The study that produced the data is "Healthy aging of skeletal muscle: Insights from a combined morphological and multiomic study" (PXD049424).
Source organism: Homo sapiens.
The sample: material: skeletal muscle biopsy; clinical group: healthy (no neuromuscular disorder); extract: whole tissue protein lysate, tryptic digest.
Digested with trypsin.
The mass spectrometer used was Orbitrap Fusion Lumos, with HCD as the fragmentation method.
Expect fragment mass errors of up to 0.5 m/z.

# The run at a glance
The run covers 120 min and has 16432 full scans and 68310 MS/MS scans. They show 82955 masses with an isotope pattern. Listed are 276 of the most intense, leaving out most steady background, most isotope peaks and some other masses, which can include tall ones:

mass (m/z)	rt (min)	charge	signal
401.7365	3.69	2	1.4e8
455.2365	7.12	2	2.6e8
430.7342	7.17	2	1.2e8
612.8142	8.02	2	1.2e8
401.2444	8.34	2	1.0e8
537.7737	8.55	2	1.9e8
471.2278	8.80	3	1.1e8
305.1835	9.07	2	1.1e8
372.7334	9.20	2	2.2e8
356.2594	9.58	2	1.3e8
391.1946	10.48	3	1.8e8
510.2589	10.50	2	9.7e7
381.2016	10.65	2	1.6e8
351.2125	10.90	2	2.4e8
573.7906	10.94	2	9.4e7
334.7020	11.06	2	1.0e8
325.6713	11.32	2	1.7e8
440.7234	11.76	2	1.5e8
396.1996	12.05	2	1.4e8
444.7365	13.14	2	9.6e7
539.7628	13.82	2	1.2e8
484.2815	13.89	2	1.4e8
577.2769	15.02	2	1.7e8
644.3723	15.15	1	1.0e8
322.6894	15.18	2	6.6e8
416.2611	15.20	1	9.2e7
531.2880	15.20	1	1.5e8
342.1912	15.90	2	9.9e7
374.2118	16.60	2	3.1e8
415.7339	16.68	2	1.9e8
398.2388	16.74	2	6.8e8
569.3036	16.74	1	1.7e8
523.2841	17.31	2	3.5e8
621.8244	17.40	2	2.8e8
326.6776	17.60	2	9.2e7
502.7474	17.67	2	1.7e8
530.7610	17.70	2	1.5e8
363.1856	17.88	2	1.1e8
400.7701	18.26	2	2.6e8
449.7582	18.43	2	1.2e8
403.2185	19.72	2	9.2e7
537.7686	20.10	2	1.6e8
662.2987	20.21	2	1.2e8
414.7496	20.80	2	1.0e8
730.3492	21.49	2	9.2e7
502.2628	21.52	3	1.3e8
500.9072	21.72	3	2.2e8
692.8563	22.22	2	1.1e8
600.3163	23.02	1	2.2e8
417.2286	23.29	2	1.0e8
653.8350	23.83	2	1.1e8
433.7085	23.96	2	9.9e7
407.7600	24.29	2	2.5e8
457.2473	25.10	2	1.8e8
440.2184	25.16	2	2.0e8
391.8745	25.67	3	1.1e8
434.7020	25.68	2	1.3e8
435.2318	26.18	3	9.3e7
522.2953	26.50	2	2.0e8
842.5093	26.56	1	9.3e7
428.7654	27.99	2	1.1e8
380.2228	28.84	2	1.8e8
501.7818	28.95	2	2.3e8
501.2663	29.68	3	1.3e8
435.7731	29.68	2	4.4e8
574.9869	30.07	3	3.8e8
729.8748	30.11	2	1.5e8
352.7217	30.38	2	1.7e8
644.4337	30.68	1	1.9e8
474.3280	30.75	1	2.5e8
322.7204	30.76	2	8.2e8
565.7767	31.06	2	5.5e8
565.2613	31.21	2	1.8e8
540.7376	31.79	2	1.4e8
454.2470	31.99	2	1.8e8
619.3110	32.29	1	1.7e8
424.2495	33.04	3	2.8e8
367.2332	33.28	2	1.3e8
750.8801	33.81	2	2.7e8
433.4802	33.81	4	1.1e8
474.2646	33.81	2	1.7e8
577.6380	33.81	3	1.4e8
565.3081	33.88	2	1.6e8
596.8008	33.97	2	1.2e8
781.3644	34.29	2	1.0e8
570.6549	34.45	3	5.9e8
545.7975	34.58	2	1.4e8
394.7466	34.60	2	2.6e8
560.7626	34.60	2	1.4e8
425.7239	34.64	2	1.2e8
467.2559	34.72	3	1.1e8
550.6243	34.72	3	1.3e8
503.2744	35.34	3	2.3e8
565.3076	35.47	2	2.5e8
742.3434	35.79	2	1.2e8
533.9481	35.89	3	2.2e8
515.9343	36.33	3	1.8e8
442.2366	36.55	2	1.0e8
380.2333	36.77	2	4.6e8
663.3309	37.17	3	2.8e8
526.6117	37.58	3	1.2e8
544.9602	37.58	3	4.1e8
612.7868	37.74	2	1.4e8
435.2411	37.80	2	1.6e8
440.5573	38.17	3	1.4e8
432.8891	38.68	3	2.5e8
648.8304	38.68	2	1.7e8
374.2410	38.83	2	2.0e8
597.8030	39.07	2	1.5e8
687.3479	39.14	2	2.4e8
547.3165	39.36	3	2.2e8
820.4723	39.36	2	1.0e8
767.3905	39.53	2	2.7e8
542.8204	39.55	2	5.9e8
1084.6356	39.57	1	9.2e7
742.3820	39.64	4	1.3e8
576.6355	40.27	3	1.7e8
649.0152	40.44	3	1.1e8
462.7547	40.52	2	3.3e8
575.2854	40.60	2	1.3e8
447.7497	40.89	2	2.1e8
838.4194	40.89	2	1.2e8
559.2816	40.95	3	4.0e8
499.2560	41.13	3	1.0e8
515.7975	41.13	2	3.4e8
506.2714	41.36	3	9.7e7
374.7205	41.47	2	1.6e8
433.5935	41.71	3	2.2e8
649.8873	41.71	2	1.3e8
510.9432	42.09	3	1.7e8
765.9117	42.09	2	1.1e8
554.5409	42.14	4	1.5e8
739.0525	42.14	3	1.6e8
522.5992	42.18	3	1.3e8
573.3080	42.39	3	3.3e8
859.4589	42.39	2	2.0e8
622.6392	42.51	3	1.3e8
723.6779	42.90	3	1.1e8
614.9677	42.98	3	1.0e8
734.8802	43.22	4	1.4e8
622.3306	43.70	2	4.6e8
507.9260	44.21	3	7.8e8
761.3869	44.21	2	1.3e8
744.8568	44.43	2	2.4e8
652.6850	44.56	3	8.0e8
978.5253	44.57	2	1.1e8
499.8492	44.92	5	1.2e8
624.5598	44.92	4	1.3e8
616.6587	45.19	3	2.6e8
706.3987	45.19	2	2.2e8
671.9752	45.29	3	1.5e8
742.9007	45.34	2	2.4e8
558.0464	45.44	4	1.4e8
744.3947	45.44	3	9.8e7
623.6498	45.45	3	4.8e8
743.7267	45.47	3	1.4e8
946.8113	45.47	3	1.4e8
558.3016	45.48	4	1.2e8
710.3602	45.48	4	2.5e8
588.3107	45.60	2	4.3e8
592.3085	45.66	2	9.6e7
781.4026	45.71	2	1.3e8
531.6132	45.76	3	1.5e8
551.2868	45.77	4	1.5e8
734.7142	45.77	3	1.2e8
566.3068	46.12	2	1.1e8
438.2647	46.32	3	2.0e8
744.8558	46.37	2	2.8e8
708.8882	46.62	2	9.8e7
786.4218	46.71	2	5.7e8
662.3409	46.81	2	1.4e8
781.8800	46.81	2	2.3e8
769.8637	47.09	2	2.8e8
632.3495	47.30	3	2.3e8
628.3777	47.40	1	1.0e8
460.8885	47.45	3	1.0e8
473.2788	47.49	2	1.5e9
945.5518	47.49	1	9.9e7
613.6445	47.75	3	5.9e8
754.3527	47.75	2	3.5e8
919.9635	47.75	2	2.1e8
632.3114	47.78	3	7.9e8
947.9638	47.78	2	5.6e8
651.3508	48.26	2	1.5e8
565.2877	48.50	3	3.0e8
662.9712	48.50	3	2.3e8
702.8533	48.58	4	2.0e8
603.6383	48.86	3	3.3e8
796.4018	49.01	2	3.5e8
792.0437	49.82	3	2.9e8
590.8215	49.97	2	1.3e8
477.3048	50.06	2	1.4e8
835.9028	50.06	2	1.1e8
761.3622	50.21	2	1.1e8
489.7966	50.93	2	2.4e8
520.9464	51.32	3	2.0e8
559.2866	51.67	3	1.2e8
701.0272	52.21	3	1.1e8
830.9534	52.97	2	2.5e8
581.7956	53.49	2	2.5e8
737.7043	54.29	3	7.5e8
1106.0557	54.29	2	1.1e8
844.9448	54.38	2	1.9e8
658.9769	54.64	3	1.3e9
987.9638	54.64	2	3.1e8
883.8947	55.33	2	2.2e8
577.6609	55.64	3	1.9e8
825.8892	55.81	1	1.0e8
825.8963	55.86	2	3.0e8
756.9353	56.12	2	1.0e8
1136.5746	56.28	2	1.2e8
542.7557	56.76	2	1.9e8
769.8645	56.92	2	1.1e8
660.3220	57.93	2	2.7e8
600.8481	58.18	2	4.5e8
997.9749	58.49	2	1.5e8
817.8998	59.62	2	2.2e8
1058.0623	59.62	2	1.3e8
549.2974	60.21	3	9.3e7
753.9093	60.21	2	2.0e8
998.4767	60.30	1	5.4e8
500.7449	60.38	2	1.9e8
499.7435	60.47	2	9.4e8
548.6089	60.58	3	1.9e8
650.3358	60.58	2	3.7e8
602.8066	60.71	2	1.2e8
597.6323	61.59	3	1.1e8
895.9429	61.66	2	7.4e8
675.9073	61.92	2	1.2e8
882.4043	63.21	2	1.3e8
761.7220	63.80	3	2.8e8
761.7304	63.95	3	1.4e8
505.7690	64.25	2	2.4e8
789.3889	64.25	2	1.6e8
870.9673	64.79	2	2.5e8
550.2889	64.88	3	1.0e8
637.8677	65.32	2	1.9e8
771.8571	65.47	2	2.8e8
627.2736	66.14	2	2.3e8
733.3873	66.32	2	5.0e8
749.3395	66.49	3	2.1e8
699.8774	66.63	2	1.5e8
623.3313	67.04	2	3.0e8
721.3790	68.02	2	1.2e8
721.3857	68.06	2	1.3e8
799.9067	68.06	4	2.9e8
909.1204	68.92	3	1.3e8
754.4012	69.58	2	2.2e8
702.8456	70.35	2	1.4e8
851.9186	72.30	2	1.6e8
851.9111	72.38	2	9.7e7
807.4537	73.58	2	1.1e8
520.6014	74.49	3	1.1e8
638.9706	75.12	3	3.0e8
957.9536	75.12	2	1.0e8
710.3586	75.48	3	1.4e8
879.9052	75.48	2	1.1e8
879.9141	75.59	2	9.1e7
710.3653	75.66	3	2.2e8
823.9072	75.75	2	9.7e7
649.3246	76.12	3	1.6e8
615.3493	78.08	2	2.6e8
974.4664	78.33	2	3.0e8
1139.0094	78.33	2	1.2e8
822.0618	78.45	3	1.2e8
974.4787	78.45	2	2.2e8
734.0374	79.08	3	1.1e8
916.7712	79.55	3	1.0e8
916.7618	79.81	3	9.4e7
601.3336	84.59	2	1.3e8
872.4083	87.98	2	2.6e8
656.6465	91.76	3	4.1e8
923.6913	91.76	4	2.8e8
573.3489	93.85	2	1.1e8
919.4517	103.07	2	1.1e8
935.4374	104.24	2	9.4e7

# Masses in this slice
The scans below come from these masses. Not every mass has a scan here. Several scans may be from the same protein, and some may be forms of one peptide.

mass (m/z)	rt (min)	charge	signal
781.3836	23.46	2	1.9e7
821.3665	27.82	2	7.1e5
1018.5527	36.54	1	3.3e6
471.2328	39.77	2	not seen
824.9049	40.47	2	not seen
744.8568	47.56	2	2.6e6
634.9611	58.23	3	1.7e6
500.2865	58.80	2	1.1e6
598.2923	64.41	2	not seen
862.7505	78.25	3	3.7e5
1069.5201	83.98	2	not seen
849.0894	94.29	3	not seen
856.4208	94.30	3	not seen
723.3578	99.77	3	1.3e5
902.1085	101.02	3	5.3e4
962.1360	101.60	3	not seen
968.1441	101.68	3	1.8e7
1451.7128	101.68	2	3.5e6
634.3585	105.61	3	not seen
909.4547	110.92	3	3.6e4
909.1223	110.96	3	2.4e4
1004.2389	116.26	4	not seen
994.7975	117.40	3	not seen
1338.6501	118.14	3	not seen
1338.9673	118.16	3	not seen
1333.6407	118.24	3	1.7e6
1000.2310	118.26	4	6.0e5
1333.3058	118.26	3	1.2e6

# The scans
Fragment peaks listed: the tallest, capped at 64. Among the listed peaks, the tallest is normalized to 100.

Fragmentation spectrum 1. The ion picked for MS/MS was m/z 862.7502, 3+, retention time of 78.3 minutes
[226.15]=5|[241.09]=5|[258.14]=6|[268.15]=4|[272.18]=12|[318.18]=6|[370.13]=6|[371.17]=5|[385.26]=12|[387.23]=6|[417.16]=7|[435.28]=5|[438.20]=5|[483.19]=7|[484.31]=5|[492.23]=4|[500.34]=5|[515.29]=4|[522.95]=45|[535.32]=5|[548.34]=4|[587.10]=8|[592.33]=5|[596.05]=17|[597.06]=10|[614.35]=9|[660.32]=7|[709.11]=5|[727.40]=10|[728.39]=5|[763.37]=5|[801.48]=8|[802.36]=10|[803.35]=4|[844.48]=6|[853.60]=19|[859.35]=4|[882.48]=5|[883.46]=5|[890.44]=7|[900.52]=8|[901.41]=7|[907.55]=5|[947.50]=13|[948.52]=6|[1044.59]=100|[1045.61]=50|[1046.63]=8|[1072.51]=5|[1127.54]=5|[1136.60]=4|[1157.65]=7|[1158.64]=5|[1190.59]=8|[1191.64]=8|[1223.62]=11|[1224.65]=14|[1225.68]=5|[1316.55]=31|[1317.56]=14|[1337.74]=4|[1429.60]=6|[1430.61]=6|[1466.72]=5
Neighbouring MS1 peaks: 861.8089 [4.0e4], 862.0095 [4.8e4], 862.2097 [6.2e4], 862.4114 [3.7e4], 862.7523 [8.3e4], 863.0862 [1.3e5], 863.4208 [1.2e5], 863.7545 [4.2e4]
Ions assigned:
1044.59,y9
1045.61,y9 13C
522.95,y9^2+
1316.55,b14
1317.56,b14 13C
947.50,y8
385.26,y3
272.18,y2
727.40,y6
614.35,y5
900.52,b10
801.48,b9
890.44,y7
1157.65,y10
1430.61,b15 13C
948.52,y8 13C
1429.60,b15
500.34,y4
883.46,b10-NH3
882.48,b10-H2O
728.39,y6 13C
1158.64,y10 13C
592.33,b13-H2O^2+
1072.51,b12
515.29,b6
Potential peptides:
#1 TGAGEVNGDVGDEDLLPGYLNDIPR (very high)
From: Kelch-like protein 41 (KLHL41, O60662)

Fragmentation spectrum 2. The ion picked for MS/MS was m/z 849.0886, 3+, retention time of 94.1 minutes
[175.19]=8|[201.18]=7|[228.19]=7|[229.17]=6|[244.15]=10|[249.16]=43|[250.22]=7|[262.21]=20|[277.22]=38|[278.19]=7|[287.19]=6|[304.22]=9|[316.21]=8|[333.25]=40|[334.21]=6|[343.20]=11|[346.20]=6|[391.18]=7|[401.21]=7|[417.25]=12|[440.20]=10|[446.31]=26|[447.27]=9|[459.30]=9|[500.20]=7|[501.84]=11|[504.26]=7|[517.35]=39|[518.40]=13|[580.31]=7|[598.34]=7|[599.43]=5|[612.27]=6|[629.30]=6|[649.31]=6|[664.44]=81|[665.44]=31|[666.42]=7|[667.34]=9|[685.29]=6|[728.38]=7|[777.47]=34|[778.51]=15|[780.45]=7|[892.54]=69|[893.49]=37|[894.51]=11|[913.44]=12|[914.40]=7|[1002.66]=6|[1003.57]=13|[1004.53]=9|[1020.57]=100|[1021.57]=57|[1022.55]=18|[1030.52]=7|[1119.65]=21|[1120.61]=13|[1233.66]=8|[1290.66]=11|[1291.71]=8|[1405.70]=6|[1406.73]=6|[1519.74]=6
Ions assigned:
1020.57,y9
664.44,y6
892.54,y8
1021.57,y9 13C
249.16,a2
333.25,y3
517.35,y5
277.22,b2
893.49,y8 13C
777.47,y7
665.44,y6 13C
446.31,y4
1119.65,y10
262.21,y2
778.51,y7 13C
1003.57,y9-NH3
1120.61,y10 13C
518.40,y5 13C
913.44,b8
1290.66,y12
343.20,b6^2+
440.20,b3
244.15,y2-H2O
667.34,b6-H2O
1004.53,y9-NH3 13C
447.27,y4 13C
316.21,y3-NH3
1291.71,y12 13C
175.19,y1
1233.66,y11
780.45,b7-H2O
914.40,b8 13C
598.34,b5
580.31,b5-H2O
1405.70,y13
1002.66,y9-H2O
685.29,b6
1406.73,y13 13C
1519.74,y14
Potential peptides:
#1 YLYSASIDLNDGNVQDIFALASR (very high)
From: Kelch-like protein 41 (KLHL41, O60662)

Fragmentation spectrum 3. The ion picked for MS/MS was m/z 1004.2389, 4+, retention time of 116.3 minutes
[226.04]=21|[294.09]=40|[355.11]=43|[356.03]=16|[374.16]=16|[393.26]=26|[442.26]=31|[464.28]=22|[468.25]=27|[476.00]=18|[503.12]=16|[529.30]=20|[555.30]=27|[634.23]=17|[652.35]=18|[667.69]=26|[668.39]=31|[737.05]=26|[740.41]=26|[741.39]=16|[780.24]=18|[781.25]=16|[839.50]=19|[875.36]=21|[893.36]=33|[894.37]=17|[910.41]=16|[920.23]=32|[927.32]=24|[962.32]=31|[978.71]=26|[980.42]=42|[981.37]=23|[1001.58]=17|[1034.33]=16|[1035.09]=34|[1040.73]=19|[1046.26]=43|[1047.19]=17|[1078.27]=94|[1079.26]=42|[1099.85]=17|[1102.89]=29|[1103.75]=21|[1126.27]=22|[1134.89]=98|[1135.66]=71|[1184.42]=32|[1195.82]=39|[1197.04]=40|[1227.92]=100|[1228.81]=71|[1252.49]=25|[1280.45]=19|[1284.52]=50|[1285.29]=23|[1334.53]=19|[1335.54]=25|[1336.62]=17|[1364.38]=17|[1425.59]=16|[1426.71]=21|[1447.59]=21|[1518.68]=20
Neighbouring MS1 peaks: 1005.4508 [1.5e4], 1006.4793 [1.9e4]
Ions assigned:
1227.92,y22^2+
1134.89,y20^2+
1078.27,y19^2+
1284.52,y23^2+
980.42,b8
294.09,y2
893.36,b7
1184.42,y21^2+
920.23,y16^2+
962.32,b8-H2O
393.26,y3
740.41,y6
981.37,b8 13C
464.28,y4
1447.59,b12
875.36,b7-H2O
1334.53,b11
839.50,y7
780.24,b6
652.35,b5 or y17^3+
634.23,b5-H2O
894.37,b7 13C
1425.59,y12
910.41,y8
1034.33,y18^2+
503.12,b4-H2O
741.39,y6 13C
374.16,b3
Potential peptides:
#1 EEDFMQLSPQELISVISNDSLNVEKEEAVFEAVM[Oxidation]K (very high)
From: Kelch-like protein 41 (KLHL41, O60662)

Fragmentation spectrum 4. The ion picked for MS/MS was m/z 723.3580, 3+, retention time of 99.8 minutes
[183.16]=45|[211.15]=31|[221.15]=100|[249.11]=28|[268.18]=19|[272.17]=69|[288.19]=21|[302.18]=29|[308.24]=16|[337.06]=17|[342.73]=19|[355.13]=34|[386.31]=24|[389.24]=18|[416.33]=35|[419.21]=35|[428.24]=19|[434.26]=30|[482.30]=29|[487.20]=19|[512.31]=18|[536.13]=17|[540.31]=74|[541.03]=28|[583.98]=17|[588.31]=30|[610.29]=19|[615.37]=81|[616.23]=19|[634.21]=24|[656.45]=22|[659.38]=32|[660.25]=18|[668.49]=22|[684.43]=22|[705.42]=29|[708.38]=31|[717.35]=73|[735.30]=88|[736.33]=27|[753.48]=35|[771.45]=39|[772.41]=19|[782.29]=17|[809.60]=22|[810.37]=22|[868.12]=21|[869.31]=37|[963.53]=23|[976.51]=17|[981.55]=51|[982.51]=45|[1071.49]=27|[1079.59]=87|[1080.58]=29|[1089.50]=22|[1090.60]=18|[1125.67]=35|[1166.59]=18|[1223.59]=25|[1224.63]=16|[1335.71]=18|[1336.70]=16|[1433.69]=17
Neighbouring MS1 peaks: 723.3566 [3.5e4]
Ions assigned:
221.15,a2
735.30,b8
1079.59,y9
615.37,y5
540.31,y9^2+
272.17,y2
981.55,y9-H3PO4
982.51,y8
771.45,y7-H3PO4
869.31,y7
419.21,y3
588.31,b7
434.26,b5
1080.58,y9 13C
249.11,b2
736.33,b8 13C
1071.49,b12-H2O
1223.59,y11
386.31,y7-H3PO4^2+
810.37,y15-H2O^2+
1089.50,b12
684.43,y6-H3PO4
668.49,y13-H3PO4^2+
288.19,b3-H2O
868.12,y16^2+
616.23,y5 13C
772.41,y7-H3PO4 13C
342.73,y6-H3PO4^2+
1166.59,y10
1090.60,b12 13C
1335.71,y13-H3PO4
782.29,y6
583.98,y10^2+
1433.69,y13
308.24,y5^2+
1224.63,y11 13C
Potential peptides:
#1 TFGGAPGFPLGSPLSS[Phospho]PVFPR (very high)
From: Desmin (DES, P17661)

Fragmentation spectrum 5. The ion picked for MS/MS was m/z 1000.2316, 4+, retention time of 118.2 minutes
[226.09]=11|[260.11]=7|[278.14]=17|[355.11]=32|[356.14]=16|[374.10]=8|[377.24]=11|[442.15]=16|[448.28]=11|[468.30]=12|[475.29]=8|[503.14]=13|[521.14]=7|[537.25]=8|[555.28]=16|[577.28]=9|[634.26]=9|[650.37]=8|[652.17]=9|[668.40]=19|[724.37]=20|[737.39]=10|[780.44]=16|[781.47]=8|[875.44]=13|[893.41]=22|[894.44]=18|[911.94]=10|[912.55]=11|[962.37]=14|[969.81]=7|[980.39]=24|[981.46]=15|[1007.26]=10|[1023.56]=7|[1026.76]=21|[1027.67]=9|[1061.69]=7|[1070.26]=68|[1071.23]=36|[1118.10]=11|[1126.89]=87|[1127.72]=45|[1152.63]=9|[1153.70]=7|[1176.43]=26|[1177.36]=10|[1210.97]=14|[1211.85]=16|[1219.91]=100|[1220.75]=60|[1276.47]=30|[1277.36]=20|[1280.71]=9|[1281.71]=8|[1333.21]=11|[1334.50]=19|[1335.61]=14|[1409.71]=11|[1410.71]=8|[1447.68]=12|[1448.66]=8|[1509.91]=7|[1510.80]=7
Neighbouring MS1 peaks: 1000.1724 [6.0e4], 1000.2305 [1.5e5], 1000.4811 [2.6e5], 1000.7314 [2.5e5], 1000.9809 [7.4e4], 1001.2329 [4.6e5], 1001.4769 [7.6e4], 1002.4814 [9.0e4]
Compared with scan 3, the neutral mass is about 16.03 Da lighter. The peaks in common include scan 3's b3, b7, b8, b11 and b12. Moved by the same mass: that scan's y2 to 278.14, y3 to 377.24, y4 to 448.28, y6 to 724.37, y8 to 894.44.
Ions assigned:
1219.91,y22^2+
1126.89,y20^2+
1070.26,y19^2+
1276.47,y23^2+
1176.43,y21^2+
980.39,b8
893.41,b7
1026.76,y18^2+
724.37,y6
1334.50,b11
894.44,y8
278.14,y2
981.46,b8 13C
1335.61,b11 13C
962.37,b8-H2O
503.14,b4-H2O
875.44,b7-H2O
1447.68,b12
448.28,y4
377.24,y3
1409.71,y12
911.94,y16^2+
1280.71,y11
652.17,b5
577.28,y5
634.26,b5-H2O
1152.63,y10
374.10,b3
1448.66,b12 13C
1410.71,y12 13C
1281.71,y11 13C
1153.70,y10 13C
521.14,b4
969.81,y17^2+
1509.91,y27^2+
1023.56,y9
260.11,y2-H2O
Potential peptides:
#1 EEDFMQLSPQELISVISNDSLNVEKEEAVFEAVMK (high)
From: Kelch-like protein 41 (KLHL41, O60662)

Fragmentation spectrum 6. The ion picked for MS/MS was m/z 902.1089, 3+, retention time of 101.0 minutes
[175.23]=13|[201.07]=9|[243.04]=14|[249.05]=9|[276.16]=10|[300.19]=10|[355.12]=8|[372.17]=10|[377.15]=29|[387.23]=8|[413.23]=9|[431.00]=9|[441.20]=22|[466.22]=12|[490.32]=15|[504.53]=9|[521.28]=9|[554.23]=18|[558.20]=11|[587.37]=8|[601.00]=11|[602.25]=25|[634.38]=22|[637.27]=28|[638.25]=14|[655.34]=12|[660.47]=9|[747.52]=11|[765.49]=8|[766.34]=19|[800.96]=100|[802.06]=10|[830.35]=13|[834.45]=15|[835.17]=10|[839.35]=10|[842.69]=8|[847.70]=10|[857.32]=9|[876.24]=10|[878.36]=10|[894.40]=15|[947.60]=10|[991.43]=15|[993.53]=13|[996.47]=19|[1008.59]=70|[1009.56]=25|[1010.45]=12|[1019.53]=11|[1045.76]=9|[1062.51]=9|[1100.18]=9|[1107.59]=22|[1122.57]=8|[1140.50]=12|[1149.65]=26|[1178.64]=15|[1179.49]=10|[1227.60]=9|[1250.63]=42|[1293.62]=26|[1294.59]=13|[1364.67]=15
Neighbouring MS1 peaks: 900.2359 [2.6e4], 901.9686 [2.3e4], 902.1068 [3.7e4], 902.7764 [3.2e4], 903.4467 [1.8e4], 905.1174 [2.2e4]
Ions assigned:
1008.59,y8
377.15,y3 or b4-H2O
637.27,y5
1293.62,y11
1009.56,y8 13C
1107.59,y9
766.34,y6
894.40,y7
490.32,y4
1364.67,y12
991.43,y8-NH3
1178.64,y10
638.25,y5 13C
993.53,b10
1294.59,y11 13C
175.23,y1 or b2
1140.50,b11
466.22,b5
276.16,y2
1179.49,y10 13C
878.36,b9
1227.60,b12
765.49,b8
1122.57,b11-H2O
Potential peptides:
#1 SSYGAGELLDFSLADAVNQEFLTTR (very high)
From: Desmin (DES, P17661)

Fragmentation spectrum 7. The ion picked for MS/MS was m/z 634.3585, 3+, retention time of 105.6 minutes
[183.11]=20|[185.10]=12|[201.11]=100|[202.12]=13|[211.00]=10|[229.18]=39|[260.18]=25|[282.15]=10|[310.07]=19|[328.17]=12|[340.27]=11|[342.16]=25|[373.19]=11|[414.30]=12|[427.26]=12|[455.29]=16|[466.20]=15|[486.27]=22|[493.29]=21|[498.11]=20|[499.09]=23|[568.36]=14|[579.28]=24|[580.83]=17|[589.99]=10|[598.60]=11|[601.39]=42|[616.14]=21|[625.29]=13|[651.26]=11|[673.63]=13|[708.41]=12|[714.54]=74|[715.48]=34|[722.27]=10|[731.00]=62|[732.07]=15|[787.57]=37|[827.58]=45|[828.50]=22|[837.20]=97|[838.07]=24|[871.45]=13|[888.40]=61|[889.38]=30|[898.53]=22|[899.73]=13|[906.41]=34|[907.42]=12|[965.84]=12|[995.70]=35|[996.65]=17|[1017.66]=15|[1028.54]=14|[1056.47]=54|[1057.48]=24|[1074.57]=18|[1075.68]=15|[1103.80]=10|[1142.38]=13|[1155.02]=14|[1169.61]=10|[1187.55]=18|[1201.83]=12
Ions assigned:
201.11,a2
837.20,y15^2+
714.54,y6
731.00,y13^2+
827.58,y7
601.39,y5
229.18,b2
787.57,y14^2+
995.70,y9
906.41,b8
715.48,y6 13C
260.18,y2
898.53,y8
828.50,y7 13C
486.27,y4
493.29,b9-H2O^2+
1187.55,b11
1074.57,b10
996.65,y9 13C
1075.68,b10 13C
673.63,y12^2+
414.30,y7^2+
907.42,b8 13C
328.17,b3
708.41,b13^2+
373.19,y3
1169.61,b11-H2O
Potential peptides:
#1 EVVLDNVDPAILDLIIK with a sodium ion in place of a proton (+21.982 Da); the site is not settled (high)
From: Kelch-like protein 41 (KLHL41, O60662)

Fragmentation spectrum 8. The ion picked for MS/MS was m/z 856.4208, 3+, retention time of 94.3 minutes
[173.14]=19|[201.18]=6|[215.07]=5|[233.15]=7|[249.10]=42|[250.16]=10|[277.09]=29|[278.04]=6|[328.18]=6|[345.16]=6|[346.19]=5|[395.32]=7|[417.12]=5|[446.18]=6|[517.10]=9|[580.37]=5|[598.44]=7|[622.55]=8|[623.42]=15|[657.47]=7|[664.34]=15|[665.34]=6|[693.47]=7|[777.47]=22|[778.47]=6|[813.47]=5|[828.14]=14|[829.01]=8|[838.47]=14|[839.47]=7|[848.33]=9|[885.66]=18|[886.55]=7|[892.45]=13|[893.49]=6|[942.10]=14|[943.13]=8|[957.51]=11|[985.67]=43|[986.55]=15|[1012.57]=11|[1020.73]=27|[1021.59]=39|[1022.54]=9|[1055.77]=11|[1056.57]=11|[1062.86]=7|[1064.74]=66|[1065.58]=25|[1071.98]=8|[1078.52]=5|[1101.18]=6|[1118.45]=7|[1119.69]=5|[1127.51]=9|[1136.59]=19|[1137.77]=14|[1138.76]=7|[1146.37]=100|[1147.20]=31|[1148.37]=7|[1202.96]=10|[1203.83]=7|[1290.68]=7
Compared with scan 2, the neutral mass is about 22.00 Da heavier. Recurring here: that scan's b2, y4, y6, y7, y8 and y12.
Ions assigned:
1146.37,y21^2+
1064.74,y20^2+
985.67,y18^2+
249.10,a2
277.09,b2
777.47,y7
885.66,y16^2+
664.34,y6
828.14,y15^2+
942.10,y17^2+
838.47,b15^2+
892.45,y8
1202.96,y22^2+
1290.68,y12
778.47,y7 13C
665.34,y6 13C
893.49,y8 13C
446.18,y4
Potential peptides:
#1 YLYSASIDLNDGNVQDIFALASR plus a sodium ion in place of a proton (+21.982 Da), site not determined (high)
From: Kelch-like protein 41 (KLHL41, O60662)

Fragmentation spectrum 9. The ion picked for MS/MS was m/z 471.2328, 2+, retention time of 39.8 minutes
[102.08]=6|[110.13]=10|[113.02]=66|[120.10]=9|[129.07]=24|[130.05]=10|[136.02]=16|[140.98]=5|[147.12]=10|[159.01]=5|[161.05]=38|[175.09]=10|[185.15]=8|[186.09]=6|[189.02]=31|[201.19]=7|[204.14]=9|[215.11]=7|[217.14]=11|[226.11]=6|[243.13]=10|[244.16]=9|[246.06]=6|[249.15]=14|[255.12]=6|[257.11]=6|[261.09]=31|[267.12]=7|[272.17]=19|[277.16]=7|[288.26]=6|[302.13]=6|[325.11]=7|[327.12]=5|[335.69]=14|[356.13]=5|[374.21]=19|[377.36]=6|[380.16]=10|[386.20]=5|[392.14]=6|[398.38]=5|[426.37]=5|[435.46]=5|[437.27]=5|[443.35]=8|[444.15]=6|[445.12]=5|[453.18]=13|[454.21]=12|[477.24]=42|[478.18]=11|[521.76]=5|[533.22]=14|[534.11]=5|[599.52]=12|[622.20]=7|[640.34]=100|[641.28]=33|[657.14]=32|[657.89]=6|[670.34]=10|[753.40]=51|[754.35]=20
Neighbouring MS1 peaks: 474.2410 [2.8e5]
Ions assigned:
640.34,y6
753.40,y7
477.24,y5
161.05,a2
641.28,y6 13C
189.02,b2
261.09,y3
129.07,y1-H2O
754.35,y7 13C
374.21,y4
136.02,immonium Y
478.18,y5 13C
243.13,y3-H2O
147.12,y1
204.14,y2
302.13,b3
Potential peptides:
#1 GMIYCLGGK (high)
From: Kelch-like protein 41 (KLHL41, O60662)

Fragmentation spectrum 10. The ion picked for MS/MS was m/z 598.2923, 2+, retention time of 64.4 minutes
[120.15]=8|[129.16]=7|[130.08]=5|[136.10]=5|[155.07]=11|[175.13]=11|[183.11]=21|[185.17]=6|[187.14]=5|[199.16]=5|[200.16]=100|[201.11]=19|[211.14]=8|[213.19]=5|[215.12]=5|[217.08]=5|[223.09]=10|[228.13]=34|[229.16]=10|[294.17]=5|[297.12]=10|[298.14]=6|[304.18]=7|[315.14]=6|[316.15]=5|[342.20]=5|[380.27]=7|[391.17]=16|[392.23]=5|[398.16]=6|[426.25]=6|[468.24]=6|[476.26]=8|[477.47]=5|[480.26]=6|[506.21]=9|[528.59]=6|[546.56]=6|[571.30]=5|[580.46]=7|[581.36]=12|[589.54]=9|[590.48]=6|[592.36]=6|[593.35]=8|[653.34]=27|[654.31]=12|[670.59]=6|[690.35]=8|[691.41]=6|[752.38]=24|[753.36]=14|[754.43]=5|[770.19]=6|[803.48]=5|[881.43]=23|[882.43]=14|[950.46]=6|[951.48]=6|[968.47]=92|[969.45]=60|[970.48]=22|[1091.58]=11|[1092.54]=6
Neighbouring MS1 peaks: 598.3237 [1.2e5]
Ions assigned:
200.16,a2
968.47,y8
969.45,y8 13C
228.13,b2
653.34,y5
752.38,y6
881.43,y7
391.17,y3
882.43,y7 13C
753.36,y6 13C
654.31,y5 13C
175.13,y1
297.12,b3-H2O
506.21,y4
589.54,prec-H2O^2+
211.14,b2-NH3
120.15,immonium F
690.35,b6
315.14,b3
426.25,b4-H2O
950.46,y8-H2O
392.23,y3 13C
Potential peptides:
#1 NLSEVFDCIR (high)
From: Kelch-like protein 41 (KLHL41, O60662)

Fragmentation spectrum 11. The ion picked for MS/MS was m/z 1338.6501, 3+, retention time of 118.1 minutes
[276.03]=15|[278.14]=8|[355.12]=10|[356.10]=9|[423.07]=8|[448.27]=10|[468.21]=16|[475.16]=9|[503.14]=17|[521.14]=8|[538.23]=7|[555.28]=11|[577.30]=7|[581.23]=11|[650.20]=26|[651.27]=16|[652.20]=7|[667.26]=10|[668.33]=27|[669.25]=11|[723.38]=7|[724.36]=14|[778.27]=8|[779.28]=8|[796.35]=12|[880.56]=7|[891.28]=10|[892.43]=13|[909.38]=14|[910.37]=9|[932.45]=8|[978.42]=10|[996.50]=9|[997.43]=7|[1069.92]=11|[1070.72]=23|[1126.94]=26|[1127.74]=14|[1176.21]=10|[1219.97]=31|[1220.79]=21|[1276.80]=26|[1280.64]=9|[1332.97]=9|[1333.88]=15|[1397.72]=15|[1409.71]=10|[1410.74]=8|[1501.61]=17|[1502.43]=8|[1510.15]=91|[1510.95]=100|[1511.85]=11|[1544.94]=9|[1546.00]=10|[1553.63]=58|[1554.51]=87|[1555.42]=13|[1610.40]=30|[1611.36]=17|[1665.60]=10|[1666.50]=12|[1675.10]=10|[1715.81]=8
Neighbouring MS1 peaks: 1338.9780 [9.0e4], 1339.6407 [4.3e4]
Relative to scan 5, this peptide measures about 16.03 Da heavier. Shared peaks include scan 5's y6, y11, y12, y19^2+, y20^2+, y21^2+, y22^2+ and y27^2+. Shifted by that mass: scan 5's b5 to 668.33, b7 to 909.38, b8 to 996.50.
Ions assigned:
1510.15,y27^2+
1553.63,y28^2+
1219.97,y22^2+
668.33,b5
650.20,b5-H2O
1126.94,y20^2+
503.14,b4-H2O
724.36,y6
909.38,b7
892.43,b7-NH3
796.35,b6
1069.92,y19^2+
669.25,b5 13C
891.28,b7-H2O
1409.71,y12
448.27,y4
1176.21,y21^2+
978.42,b8-H2O
996.50,b8
910.37,b7 13C
1280.64,y11
779.28,b6-NH3
278.14,y2
521.14,b4
1410.74,y12 13C
778.27,b6-H2O
577.30,y5
997.43,b8 13C
Potential peptides:
#1 EEDFM[Oxidation]QLSPQELISVISNDSLNVEKEEAVFEAVMK (high)
From: Kelch-like protein 41 (KLHL41, O60662)

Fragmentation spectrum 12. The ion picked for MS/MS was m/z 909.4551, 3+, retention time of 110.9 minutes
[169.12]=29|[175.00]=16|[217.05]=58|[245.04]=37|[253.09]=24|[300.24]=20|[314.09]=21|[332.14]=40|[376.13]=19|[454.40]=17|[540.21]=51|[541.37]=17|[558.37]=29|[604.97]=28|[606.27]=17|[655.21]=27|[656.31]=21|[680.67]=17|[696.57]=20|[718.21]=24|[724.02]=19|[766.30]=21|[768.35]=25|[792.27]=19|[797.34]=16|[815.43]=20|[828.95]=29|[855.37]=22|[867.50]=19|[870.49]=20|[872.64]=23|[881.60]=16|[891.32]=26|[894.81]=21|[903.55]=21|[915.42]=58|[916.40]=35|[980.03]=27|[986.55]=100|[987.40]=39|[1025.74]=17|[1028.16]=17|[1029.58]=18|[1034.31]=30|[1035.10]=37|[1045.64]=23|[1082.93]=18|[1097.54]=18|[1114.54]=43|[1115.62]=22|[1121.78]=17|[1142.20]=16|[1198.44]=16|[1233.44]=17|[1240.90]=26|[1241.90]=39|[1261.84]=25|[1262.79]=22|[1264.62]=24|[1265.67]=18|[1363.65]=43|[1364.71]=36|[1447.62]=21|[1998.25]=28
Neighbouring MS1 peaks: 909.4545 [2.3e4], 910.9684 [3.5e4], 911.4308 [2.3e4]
Ions assigned:
986.55,y8
217.05,a2
915.42,y7
540.21,y4
1363.65,b13
1114.54,y9
332.14,b3
987.40,y8 13C
245.04,b2
1364.71,b13 13C
916.40,y7 13C
1034.31,y18^2+
655.21,y5
1240.90,y22^2+
768.35,y6
1264.62,b12
1115.62,y9 13C
314.09,b3-H2O
870.49,b8 or b16^2+
376.13,y3-NH3
724.02,b14-H2O^2+
1097.54,y9-NH3
1265.67,b12 13C
541.37,y4 13C
797.34,b15-H2O^2+
175.00,y1
Potential peptides:
#1 IMSLVDPNHSGLVTFQAFIDFMSR selected as M+1 (moderate)
#2 IMSLVDPNHSGLVTFQ[Deamidated]AFIDFMSR (very low)
The 1 Da shift has two readings: isotope or deamidation.
From: Alpha-actinin-4 (ACTN4, O43707)

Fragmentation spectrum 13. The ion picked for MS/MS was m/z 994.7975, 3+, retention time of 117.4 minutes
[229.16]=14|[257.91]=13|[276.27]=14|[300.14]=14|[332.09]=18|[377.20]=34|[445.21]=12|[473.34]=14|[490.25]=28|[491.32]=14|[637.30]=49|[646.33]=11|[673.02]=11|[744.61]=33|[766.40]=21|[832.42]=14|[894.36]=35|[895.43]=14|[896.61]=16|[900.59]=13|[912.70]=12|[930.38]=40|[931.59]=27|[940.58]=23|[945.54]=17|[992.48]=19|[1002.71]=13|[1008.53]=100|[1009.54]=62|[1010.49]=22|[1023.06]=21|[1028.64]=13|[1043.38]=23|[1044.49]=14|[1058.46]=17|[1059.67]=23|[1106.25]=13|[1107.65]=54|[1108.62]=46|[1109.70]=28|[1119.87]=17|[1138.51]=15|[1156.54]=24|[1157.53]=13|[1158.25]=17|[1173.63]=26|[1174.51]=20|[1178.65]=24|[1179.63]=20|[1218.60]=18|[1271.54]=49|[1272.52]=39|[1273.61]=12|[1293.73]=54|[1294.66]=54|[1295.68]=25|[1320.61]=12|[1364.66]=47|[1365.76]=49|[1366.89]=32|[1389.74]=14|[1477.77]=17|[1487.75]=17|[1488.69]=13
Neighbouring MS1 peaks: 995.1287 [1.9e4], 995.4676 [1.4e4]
Compared with scan 6, the neutral mass is about 278.07 Da heavier. The peaks in common include that scan's y5, y6, y7, y8, y9, y10, y11 and y12. Shifted by that mass: scan 6's b8 to 1043.38 (b10 here), b9 to 1156.54 (b11 here), b10 to 1271.54 (b12 here).
Ions assigned:
1008.53,y8
1009.54,y8 13C
1294.66,b24-H2O^2+
1293.73,y11
1107.65,y9
637.30,y5
1271.54,b12
1365.76,y12 13C
1364.66,y12
1108.62,y9 13C
930.38,b9
1272.52,b12 13C
894.36,y7
377.20,y3
744.61,b14-H2O^2+
490.25,y4
1173.63,b22^2+ or b12-H3PO4
1178.65,y10
1156.54,b11
1043.38,b10
766.40,y6
1179.63,y10 13C
1058.46,b11-H3PO4
945.54,b10-H3PO4
1477.77,y13
1138.51,b11-H2O
276.27,y2
832.42,b9-H3PO4
1044.49,b10 13C
895.43,y7 13C
1157.53,b11 13C
1320.61,b13-H3PO4
646.33,b7-H3PO4
Potential peptides:
#1 T[Phospho]PSSYGAGELLDFSLADAVNQEFLTTR (moderate)
#2 TPS[Phospho]SYGAGELLDFSLADAVNQEFLTTR (very low)
#3 TPSS[Phospho]YGAGELLDFSLADAVNQEFLTTR (very low)
The site of the modification is ambiguous.
From: Desmin (DES, P17661)

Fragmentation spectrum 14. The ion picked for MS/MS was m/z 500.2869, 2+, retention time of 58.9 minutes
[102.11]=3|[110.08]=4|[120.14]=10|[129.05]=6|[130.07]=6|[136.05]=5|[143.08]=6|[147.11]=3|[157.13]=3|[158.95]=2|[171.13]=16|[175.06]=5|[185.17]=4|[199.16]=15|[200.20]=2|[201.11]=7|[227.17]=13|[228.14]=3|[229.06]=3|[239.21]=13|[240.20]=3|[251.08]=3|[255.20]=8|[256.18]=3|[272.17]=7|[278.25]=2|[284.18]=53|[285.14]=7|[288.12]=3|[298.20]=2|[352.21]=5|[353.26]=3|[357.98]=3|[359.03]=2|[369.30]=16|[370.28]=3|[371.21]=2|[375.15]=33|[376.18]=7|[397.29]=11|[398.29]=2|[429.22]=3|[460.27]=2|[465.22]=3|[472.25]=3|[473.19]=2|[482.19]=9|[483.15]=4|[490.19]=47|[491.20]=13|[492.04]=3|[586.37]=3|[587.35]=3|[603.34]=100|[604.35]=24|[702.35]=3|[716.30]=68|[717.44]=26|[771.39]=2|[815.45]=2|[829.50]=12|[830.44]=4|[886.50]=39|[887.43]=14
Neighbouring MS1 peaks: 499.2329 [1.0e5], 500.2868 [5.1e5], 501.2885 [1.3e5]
Ions assigned:
603.34,y5
716.30,y6
284.18,b3
490.19,y4
886.50,y8
375.15,y3
717.44,y6 13C
604.35,y5 13C
369.30,a4
171.13,b2
887.43,y8 13C
829.50,y7
397.29,b4
255.20,y2-NH3
272.17,y2
376.18,y3 13C
143.08,a2
175.06,y1
830.44,y7 13C
157.13,y1-H2O
472.25,y4-H2O
586.37,y5-NH3
398.29,b4 13C
Potential peptides:
#1 LGLLLDCPR (high)
From: Kelch-like protein 41 (KLHL41, O60662)

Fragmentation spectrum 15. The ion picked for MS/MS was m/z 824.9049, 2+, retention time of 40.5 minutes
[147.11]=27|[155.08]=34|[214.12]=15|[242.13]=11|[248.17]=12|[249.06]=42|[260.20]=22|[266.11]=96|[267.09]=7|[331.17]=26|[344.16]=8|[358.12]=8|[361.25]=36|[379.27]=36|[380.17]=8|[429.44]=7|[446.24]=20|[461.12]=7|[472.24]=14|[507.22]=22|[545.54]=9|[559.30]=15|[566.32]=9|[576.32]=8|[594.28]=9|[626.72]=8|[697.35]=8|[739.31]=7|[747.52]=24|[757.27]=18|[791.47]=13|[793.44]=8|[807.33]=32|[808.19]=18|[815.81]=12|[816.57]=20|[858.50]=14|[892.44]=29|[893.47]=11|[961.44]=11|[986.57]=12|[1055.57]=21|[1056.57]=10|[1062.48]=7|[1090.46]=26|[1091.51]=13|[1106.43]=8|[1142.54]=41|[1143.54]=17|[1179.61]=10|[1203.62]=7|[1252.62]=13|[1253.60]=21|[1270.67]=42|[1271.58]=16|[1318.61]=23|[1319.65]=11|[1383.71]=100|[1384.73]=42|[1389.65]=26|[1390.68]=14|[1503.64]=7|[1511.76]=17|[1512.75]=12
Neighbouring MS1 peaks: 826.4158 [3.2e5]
Ions assigned:
1383.71,y12
266.11,b2
1384.73,y12 13C
249.06,b2-NH3
1270.67,y11
1142.54,y10
361.25,b3-H2O
379.27,b3
892.44,y8
147.11,y1
331.17,y3
1389.65,b12
1090.46,b9
747.52,y13-H2O^2+
1318.61,b11
507.22,b4
260.20,y2
1253.60,y11-NH3
1055.57,y9
446.24,y4
757.27,b6
1143.54,y10 13C
1511.76,y13
1271.58,y11 13C
559.30,y5
1390.68,b12 13C
858.50,b7
1091.51,b9 13C
791.47,y7
1252.62,y11-H2O
815.81,prec-H2O^2+
248.17,b2-H2O
1512.75,y13 13C
893.47,y8 13C
961.44,b8
242.13,y2-H2O
1319.65,b11 13C
1056.57,y9 13C
594.28,b5
566.32,a5
576.32,b5-H2O
380.17,b3 13C
1062.48,a9
1203.62,b10
739.31,b6-H2O
Potential peptides:
#1 HQIQSYTCEIDALK (high)
From: Desmin (DES, P17661)

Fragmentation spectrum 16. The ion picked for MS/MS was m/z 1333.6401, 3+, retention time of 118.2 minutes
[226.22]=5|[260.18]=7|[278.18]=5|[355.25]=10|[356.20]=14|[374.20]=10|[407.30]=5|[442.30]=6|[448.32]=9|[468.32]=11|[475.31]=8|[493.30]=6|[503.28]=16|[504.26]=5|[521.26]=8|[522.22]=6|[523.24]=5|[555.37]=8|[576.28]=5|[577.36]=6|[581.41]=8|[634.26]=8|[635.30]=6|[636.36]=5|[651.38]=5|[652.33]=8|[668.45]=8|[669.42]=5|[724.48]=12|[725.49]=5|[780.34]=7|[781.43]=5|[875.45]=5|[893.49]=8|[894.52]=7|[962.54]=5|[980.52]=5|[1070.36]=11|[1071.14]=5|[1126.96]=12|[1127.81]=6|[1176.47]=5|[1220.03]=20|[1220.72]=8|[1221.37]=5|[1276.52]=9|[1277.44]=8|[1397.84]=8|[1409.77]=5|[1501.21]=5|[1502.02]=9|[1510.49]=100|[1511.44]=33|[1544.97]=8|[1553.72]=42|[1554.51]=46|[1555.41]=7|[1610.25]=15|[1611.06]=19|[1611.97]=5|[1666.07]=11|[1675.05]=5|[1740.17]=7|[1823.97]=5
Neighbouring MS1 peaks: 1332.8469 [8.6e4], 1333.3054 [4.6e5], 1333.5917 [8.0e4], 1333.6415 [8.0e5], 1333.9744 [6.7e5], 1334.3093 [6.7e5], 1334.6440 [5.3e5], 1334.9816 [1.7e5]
Against scan 5, the neutral mass is about 1.00 Da heavier. The peaks in common include scan 5's y4, y5, y6, y12, y19^2+, y20^2+, y22^2+ and y23^2+.
Ions assigned:
1510.49,y27^2+
1553.72,y28^2+ or b27^2+
1220.03,y22^2+
503.28,b4-H2O
1610.25,y29^2+
356.20,b3-H2O
1126.96,y20^2+
724.48,y6
1070.36,y19^2+
374.20,b3
1276.52,y23^2+
448.32,y4
1397.84,y25^2+
893.49,b7
521.26,b4
634.26,b5-H2O
652.33,b5
780.34,b6
260.18,y2-H2O
1740.17,y31^2+
577.36,y5
493.30,a4
278.18,y2
1409.77,y12
875.45,b7-H2O
504.26,b4-H2O 13C
962.54,b8-H2O
980.52,b8
1823.97,y16
725.49,y6 13C
Potential peptides:
#1 EEDFMQLSPQELISVISNDSLN[Deamidated]VEKEEAVFEAVMK (moderate)
#2 EEDFMQLSPQELISVISN[Deamidated]DSLNVEKEEAVFEAVMK (very low)
The site of the modification is ambiguous.
From: Kelch-like protein 41 (KLHL41, O60662)

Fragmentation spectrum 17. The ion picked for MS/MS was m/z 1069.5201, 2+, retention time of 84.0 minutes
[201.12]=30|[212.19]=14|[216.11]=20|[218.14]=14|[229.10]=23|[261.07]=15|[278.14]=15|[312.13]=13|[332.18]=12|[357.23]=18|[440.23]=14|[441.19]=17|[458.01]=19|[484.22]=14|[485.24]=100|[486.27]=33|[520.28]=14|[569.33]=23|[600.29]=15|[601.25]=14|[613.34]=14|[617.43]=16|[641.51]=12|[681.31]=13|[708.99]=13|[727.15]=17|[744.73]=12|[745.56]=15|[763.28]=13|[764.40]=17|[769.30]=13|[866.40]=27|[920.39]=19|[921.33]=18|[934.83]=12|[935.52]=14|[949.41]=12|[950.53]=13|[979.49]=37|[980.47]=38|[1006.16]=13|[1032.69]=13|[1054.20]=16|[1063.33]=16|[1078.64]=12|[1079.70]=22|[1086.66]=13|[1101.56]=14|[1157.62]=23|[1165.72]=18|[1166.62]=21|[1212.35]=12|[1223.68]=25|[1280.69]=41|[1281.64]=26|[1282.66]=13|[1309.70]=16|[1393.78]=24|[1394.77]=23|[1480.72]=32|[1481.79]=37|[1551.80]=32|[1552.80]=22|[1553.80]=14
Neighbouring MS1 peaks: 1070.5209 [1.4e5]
Ions assigned:
485.24,y5
1280.69,y12
979.49,y9
486.27,y5 13C
1551.80,y15
1480.72,y14
201.12,a2
866.40,y8
1281.64,y12 13C
1393.78,y13
1394.77,y13 13C
229.10,b2
569.33,b5-H2O
1552.80,y15 13C
357.23,b3
1165.72,y11
441.19,b4-NH3
600.29,y6
440.23,b4-H2O
218.14,y2
763.28,y7
1078.64,y10
Potential peptides:
#1 DLQTEASLDSVLCYDPVAAK (high)
From: Kelch-like protein 41 (KLHL41, O60662)

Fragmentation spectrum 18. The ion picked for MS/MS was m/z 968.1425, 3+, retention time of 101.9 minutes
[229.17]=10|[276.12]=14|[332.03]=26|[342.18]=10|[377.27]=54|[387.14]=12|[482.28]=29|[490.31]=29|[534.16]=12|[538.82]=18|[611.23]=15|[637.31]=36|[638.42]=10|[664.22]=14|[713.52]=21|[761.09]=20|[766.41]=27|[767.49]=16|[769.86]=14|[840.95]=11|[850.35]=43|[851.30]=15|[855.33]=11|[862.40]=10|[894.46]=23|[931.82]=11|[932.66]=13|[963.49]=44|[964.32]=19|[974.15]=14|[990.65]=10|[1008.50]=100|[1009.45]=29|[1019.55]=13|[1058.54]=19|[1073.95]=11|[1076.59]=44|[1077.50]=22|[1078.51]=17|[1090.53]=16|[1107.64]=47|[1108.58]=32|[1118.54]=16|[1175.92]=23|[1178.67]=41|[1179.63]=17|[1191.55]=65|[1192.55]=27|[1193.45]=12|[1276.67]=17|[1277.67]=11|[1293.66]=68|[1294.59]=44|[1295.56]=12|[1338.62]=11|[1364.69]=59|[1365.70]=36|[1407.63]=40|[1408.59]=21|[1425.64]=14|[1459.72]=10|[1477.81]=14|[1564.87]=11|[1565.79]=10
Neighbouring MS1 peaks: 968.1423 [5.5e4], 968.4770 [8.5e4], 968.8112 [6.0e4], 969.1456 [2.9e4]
Relative to scan 6, the neutral mass is about 198.10 Da heavier. Recurring here: that scan's y5, y6, y7, y8, y9, y10, y11 and y12. Shifted by that mass: scan 6's b5 to 664.22 (b7 here), b8 to 963.49 (b10 here), b9 to 1076.59 (b11 here), b10 to 1191.55 (b12 here), b11 to 1338.62 (b13 here).
Ions assigned:
1008.50,y8
1293.66,y11
1191.55,b12
1364.69,y12
377.27,y3
1107.64,y9
1076.59,b11
1294.59,y11 13C
963.49,b10
850.35,b9
1178.67,y10
1407.63,b14-H2O
637.31,y5
1365.70,y12 13C
1108.58,y9 13C
490.31,y4
1009.45,y8 13C
482.28,b10^2+
766.41,y6
1192.55,b12 13C
894.46,y7
1077.50,b11 13C
1408.59,b14-H2O 13C
713.52,b14^2+
761.09,b15-H2O^2+
964.32,b10 13C
1058.54,b11-H2O
538.82,b11^2+
1179.63,y10 13C
1276.67,y11-NH3
1090.53,y9-NH3
767.49,y6 13C
851.30,b9 13C
664.22,b7
276.12,y2
1477.81,y13
769.86,b15^2+
1425.64,b14
1277.67,y11-NH3 13C
1564.87,y14
1338.62,b13
1565.79,y14 13C
638.42,y5 13C
1459.72,y13-H2O
Potential peptides:
#1 TPSSYGAGELLDFSLADAVNQEFLTTR (very high)
From: Desmin (DES, P17661)

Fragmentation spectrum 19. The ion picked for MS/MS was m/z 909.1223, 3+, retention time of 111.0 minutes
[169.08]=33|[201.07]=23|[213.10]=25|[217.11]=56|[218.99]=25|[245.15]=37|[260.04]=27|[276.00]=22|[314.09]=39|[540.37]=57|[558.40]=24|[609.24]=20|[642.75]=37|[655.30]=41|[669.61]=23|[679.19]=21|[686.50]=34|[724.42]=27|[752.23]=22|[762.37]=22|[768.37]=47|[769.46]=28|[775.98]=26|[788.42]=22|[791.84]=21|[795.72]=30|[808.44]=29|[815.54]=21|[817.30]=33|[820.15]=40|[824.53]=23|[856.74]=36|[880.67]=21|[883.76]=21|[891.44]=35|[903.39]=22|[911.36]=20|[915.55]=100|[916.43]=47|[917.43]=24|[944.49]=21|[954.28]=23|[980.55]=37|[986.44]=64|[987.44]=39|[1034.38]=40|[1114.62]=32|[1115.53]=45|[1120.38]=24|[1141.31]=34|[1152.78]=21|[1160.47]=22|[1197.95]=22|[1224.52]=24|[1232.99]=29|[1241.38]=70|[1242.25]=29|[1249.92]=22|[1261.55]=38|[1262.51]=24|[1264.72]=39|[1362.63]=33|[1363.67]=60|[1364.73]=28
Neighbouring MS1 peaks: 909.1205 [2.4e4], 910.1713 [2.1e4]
Ions assigned:
915.55,y7
1241.38,y22^2+
986.44,y8
1363.67,b13
540.37,y4
217.11,a2
768.37,y6
916.43,y7 13C
655.30,y5
1034.38,y18^2+
987.44,y8 13C
1264.72,b12
1261.55,y10
245.15,b2
1141.31,y20^2+
1362.63,y11
1114.62,y9
1364.73,b13 13C
769.46,y6 13C
1262.51,y10 13C
903.39,prec-H2O^3+
1197.95,y21^2+
Potential peptides:
#1 IMSLVDPNHSGLVTFQAFIDFMSR (very high)
From: Alpha-actinin-4 (ACTN4, O43707)

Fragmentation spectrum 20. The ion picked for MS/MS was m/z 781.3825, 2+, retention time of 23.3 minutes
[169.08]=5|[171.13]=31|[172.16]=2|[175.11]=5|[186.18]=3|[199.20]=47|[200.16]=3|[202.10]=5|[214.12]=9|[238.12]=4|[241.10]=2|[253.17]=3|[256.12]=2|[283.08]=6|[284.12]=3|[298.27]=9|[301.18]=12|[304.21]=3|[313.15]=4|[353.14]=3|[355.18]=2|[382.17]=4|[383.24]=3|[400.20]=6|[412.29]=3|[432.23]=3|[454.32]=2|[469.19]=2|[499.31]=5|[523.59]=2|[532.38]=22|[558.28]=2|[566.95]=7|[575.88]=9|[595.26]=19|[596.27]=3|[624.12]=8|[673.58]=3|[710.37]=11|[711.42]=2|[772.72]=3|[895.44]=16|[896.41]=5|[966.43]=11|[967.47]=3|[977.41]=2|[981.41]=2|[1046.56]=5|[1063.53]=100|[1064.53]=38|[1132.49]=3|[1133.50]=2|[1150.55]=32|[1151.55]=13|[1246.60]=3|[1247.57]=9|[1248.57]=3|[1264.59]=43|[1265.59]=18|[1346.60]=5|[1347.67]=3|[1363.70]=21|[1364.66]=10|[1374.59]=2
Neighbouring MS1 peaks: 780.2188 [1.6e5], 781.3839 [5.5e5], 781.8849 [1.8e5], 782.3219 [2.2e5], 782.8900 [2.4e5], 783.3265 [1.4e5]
Ions assigned:
1063.53,y9
199.20,b2
1264.59,y11
1064.53,y9 13C
1150.55,y10
171.13,a2
532.38,y9^2+
1363.70,y12
595.26,y4
1265.59,y11 13C
895.44,y7
1151.55,y10 13C
966.43,y8
710.37,y5
1364.66,y12 13C
1247.57,y11-NH3
575.88,y10^2+
298.27,b3
1346.60,y12-NH3
896.41,y7 13C
175.11,y1
499.31,b5
1046.56,y9-NH3
1248.57,y11-NH3 13C
1246.60,y11-H2O
432.23,y3
304.21,y2
1132.49,y10-H2O
412.29,b4
1347.67,y12-NH3 13C
711.42,y5 13C
Potential peptides:
#1 VVVNSPANADYQER (very high)
From: Isoform 2 of LIM domain-binding protein 3 (LDB3, O75112-2)

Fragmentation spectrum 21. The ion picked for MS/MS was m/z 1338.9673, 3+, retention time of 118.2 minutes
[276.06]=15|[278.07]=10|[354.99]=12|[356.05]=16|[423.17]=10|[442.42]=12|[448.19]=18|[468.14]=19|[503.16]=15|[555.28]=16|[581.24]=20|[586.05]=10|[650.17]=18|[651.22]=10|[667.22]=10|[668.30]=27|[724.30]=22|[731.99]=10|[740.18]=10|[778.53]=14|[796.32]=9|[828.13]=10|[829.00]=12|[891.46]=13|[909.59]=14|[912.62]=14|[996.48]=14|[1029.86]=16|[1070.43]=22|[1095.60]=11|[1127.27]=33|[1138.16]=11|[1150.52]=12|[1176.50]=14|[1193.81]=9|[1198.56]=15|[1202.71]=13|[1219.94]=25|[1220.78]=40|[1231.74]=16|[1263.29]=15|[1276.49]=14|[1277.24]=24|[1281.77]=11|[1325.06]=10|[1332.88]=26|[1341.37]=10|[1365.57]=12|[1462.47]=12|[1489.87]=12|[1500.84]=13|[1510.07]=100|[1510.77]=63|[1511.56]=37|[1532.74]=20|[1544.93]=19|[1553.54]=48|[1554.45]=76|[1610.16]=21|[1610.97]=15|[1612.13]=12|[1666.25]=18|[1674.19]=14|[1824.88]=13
Compared with scan 11, the neutral mass is about 0.95 Da heavier. Recurring here: that scan's y2, y4, y6, y20^2+, y21^2+, y22^2+, y27^2+ and y28^2+.
Ions assigned:
1510.07,y27^2+
1553.54,y28^2+
1127.27,y20^2+
668.30,b5
1219.94,y22^2+
724.30,y6
1070.43,y19^2+
1610.16,y29^2+
1544.93,y28-H2O^2+
448.19,y4
650.17,b5-H2O
356.05,b3-H2O
503.16,b4-H2O
1674.19,y30^2+
1176.50,y21^2+
1276.49,y23^2+
996.48,b8
912.62,y16^2+
651.22,b5-H2O 13C
278.07,y2
796.32,b6
Potential peptides:
#1 EEDFM[Oxidation]QLSPQELISVISNDSLN[Deamidated]VEKEEAVFEAVMK (moderate)
#2 EEDFM[Oxidation]QLSPQELISVISN[Deamidated]DSLNVEKEEAVFEAVMK (very low)
The site of the modification is ambiguous.
From: Kelch-like protein 41 (KLHL41, O60662), if the peptide is right

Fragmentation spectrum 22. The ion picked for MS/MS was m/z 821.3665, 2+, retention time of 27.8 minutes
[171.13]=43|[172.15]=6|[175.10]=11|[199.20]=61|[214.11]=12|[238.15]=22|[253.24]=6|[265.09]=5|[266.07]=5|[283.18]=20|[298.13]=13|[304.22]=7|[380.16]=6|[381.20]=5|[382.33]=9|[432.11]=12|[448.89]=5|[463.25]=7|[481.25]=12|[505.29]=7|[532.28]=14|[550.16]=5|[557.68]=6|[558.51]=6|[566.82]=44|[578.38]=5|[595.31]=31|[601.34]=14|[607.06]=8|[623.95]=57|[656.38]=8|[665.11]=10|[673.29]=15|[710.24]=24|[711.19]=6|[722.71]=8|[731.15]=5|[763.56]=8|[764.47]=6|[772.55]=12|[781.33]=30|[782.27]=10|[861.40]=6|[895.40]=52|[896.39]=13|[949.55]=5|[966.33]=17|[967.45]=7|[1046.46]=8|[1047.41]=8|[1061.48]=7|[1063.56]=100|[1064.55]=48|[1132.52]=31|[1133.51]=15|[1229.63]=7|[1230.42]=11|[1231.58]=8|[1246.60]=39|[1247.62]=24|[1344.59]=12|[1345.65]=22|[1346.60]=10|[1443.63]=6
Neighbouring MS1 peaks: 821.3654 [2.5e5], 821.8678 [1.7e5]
Compared with scan 20, this peptide measures about 79.97 Da heavier. Recurring here: scan 20's y2, y3, y4, y5, y7, y8, y9 and y9^2+. Shifted by that mass: that scan's y10 to 1230.42, y11 to 1344.59, y12 to 1443.63.
Ions assigned:
1063.56,y9
199.20,b2
623.95,y11-H3PO4^2+
895.40,y7
1064.55,y9 13C
566.82,y10-H3PO4^2+
171.13,a2
1246.60,y11-H3PO4
595.31,y4
1132.52,y10-H3PO4
781.33,y6
710.24,y5
1247.62,y11-H3PO4 13C
1345.65,y12-H3PO4
966.33,y8
1133.51,y10-H3PO4 13C
532.28,y9^2+
896.39,y7 13C
298.13,b3
432.11,y3
1344.59,y11
772.55,prec-H3PO4^2+
481.25,b5-H3PO4
175.10,y1
1230.42,y10
782.27,y6 13C
1346.60,y12-H3PO4 13C
722.71,y12^2+ or y13-H3PO4^2+
1231.58,y10 13C
1047.41,b10
1046.46,y9-NH3
967.45,y8 13C
304.22,y2
1443.63,y12
711.19,y5 13C
861.40,b8
578.38,b6-H3PO4
949.55,b10-H3PO4
Potential peptides:
#1 VVVNS[Phospho]PANADYQER (very high)
From: Isoform 2 of LIM domain-binding protein 3 (LDB3, O75112-2)

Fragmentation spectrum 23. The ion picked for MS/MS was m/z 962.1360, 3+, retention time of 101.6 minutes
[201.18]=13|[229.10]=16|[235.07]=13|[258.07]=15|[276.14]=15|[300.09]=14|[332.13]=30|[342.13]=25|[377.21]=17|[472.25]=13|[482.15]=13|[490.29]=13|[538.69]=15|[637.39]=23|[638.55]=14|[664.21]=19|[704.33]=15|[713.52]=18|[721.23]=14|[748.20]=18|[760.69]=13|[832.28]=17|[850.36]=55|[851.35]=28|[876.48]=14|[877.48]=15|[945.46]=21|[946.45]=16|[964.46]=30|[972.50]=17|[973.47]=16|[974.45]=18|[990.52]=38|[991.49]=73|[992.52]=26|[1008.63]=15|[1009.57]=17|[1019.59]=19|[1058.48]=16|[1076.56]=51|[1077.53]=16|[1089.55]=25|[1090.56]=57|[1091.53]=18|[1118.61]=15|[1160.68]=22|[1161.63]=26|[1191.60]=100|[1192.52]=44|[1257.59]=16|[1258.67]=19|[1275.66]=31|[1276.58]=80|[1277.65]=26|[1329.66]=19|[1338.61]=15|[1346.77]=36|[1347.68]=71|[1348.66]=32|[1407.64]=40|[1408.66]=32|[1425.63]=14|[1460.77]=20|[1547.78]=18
Ions assigned: none
Potential peptides: none found

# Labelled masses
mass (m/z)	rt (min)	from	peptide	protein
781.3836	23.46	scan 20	VVVNSPANADYQER	LDB3
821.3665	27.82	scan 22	VVVNS[Phospho]PANADYQER	LDB3
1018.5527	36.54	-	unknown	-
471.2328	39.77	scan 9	GMIYCLGGK	KLHL41
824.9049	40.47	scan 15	HQIQSYTCEIDALK	DES
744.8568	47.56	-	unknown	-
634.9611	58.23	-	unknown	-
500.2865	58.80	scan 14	LGLLLDCPR	KLHL41
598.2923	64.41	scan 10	NLSEVFDCIR	KLHL41
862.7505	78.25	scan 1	TGAGEVNGDVGDEDLLPGYLNDIPR	KLHL41
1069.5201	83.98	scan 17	DLQTEASLDSVLCYDPVAAK	KLHL41
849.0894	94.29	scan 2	YLYSASIDLNDGNVQDIFALASR	KLHL41
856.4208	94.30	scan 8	YLYSASIDLNDGNVQDIFALASR and a sodium ion in place of a proton (+21.982 Da), position not fixed by the fragments	KLHL41
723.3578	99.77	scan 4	TFGGAPGFPLGSPLSS[Phospho]PVFPR	DES
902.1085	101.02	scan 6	SSYGAGELLDFSLADAVNQEFLTTR	DES
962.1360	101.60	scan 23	unknown	-
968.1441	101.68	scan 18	TPSSYGAGELLDFSLADAVNQEFLTTR	DES
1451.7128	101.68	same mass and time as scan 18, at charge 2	TPSSYGAGELLDFSLADAVNQEFLTTR	DES
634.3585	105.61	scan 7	EVVLDNVDPAILDLIIK plus a sodium ion in place of a proton (+21.982 Da), site not determined	KLHL41
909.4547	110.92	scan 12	IMSLVDPNHSGLVTFQAFIDFMSR selected as M+1 (uncertain)	ACTN4
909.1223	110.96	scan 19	IMSLVDPNHSGLVTFQAFIDFMSR	ACTN4
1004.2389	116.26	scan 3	EEDFMQLSPQELISVISNDSLNVEKEEAVFEAVM[Oxidation]K	KLHL41
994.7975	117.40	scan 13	T[Phospho]PSSYGAGELLDFSLADAVNQEFLTTR (site uncertain)	DES
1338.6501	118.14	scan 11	EEDFM[Oxidation]QLSPQELISVISNDSLNVEKEEAVFEAVMK	KLHL41
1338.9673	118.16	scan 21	EEDFM[Oxidation]QLSPQELISVISNDSLN[Deamidated]VEKEEAVFEAVMK (uncertain)	KLHL41, if the peptide is right
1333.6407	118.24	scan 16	EEDFMQLSPQELISVISNDSLN[Deamidated]VEKEEAVFEAVMK (site uncertain)	KLHL41
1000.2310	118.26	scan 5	EEDFMQLSPQELISVISNDSLNVEKEEAVFEAVMK	KLHL41
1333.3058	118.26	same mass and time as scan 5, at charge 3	EEDFMQLSPQELISVISNDSLNVEKEEAVFEAVMK	KLHL41

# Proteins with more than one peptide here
- Scans 1, 2, 3, 5, 7, 8, 9, 10, 11, 14, 16 and 17: 8 peptides of Kelch-like protein 41 (KLHL41, O60662). These scans cover residues 73-112, 141-149, 168-202, 214-223, 273-297, 407-426 and 447-455 of its 606 residues. Scan 21 may belong here too.
- Scans 4, 6, 13, 15 and 18: 4 peptides of Desmin (DES, P17661). These scans cover residues 17-37, 79-105 and 326-339 of its 470 residues.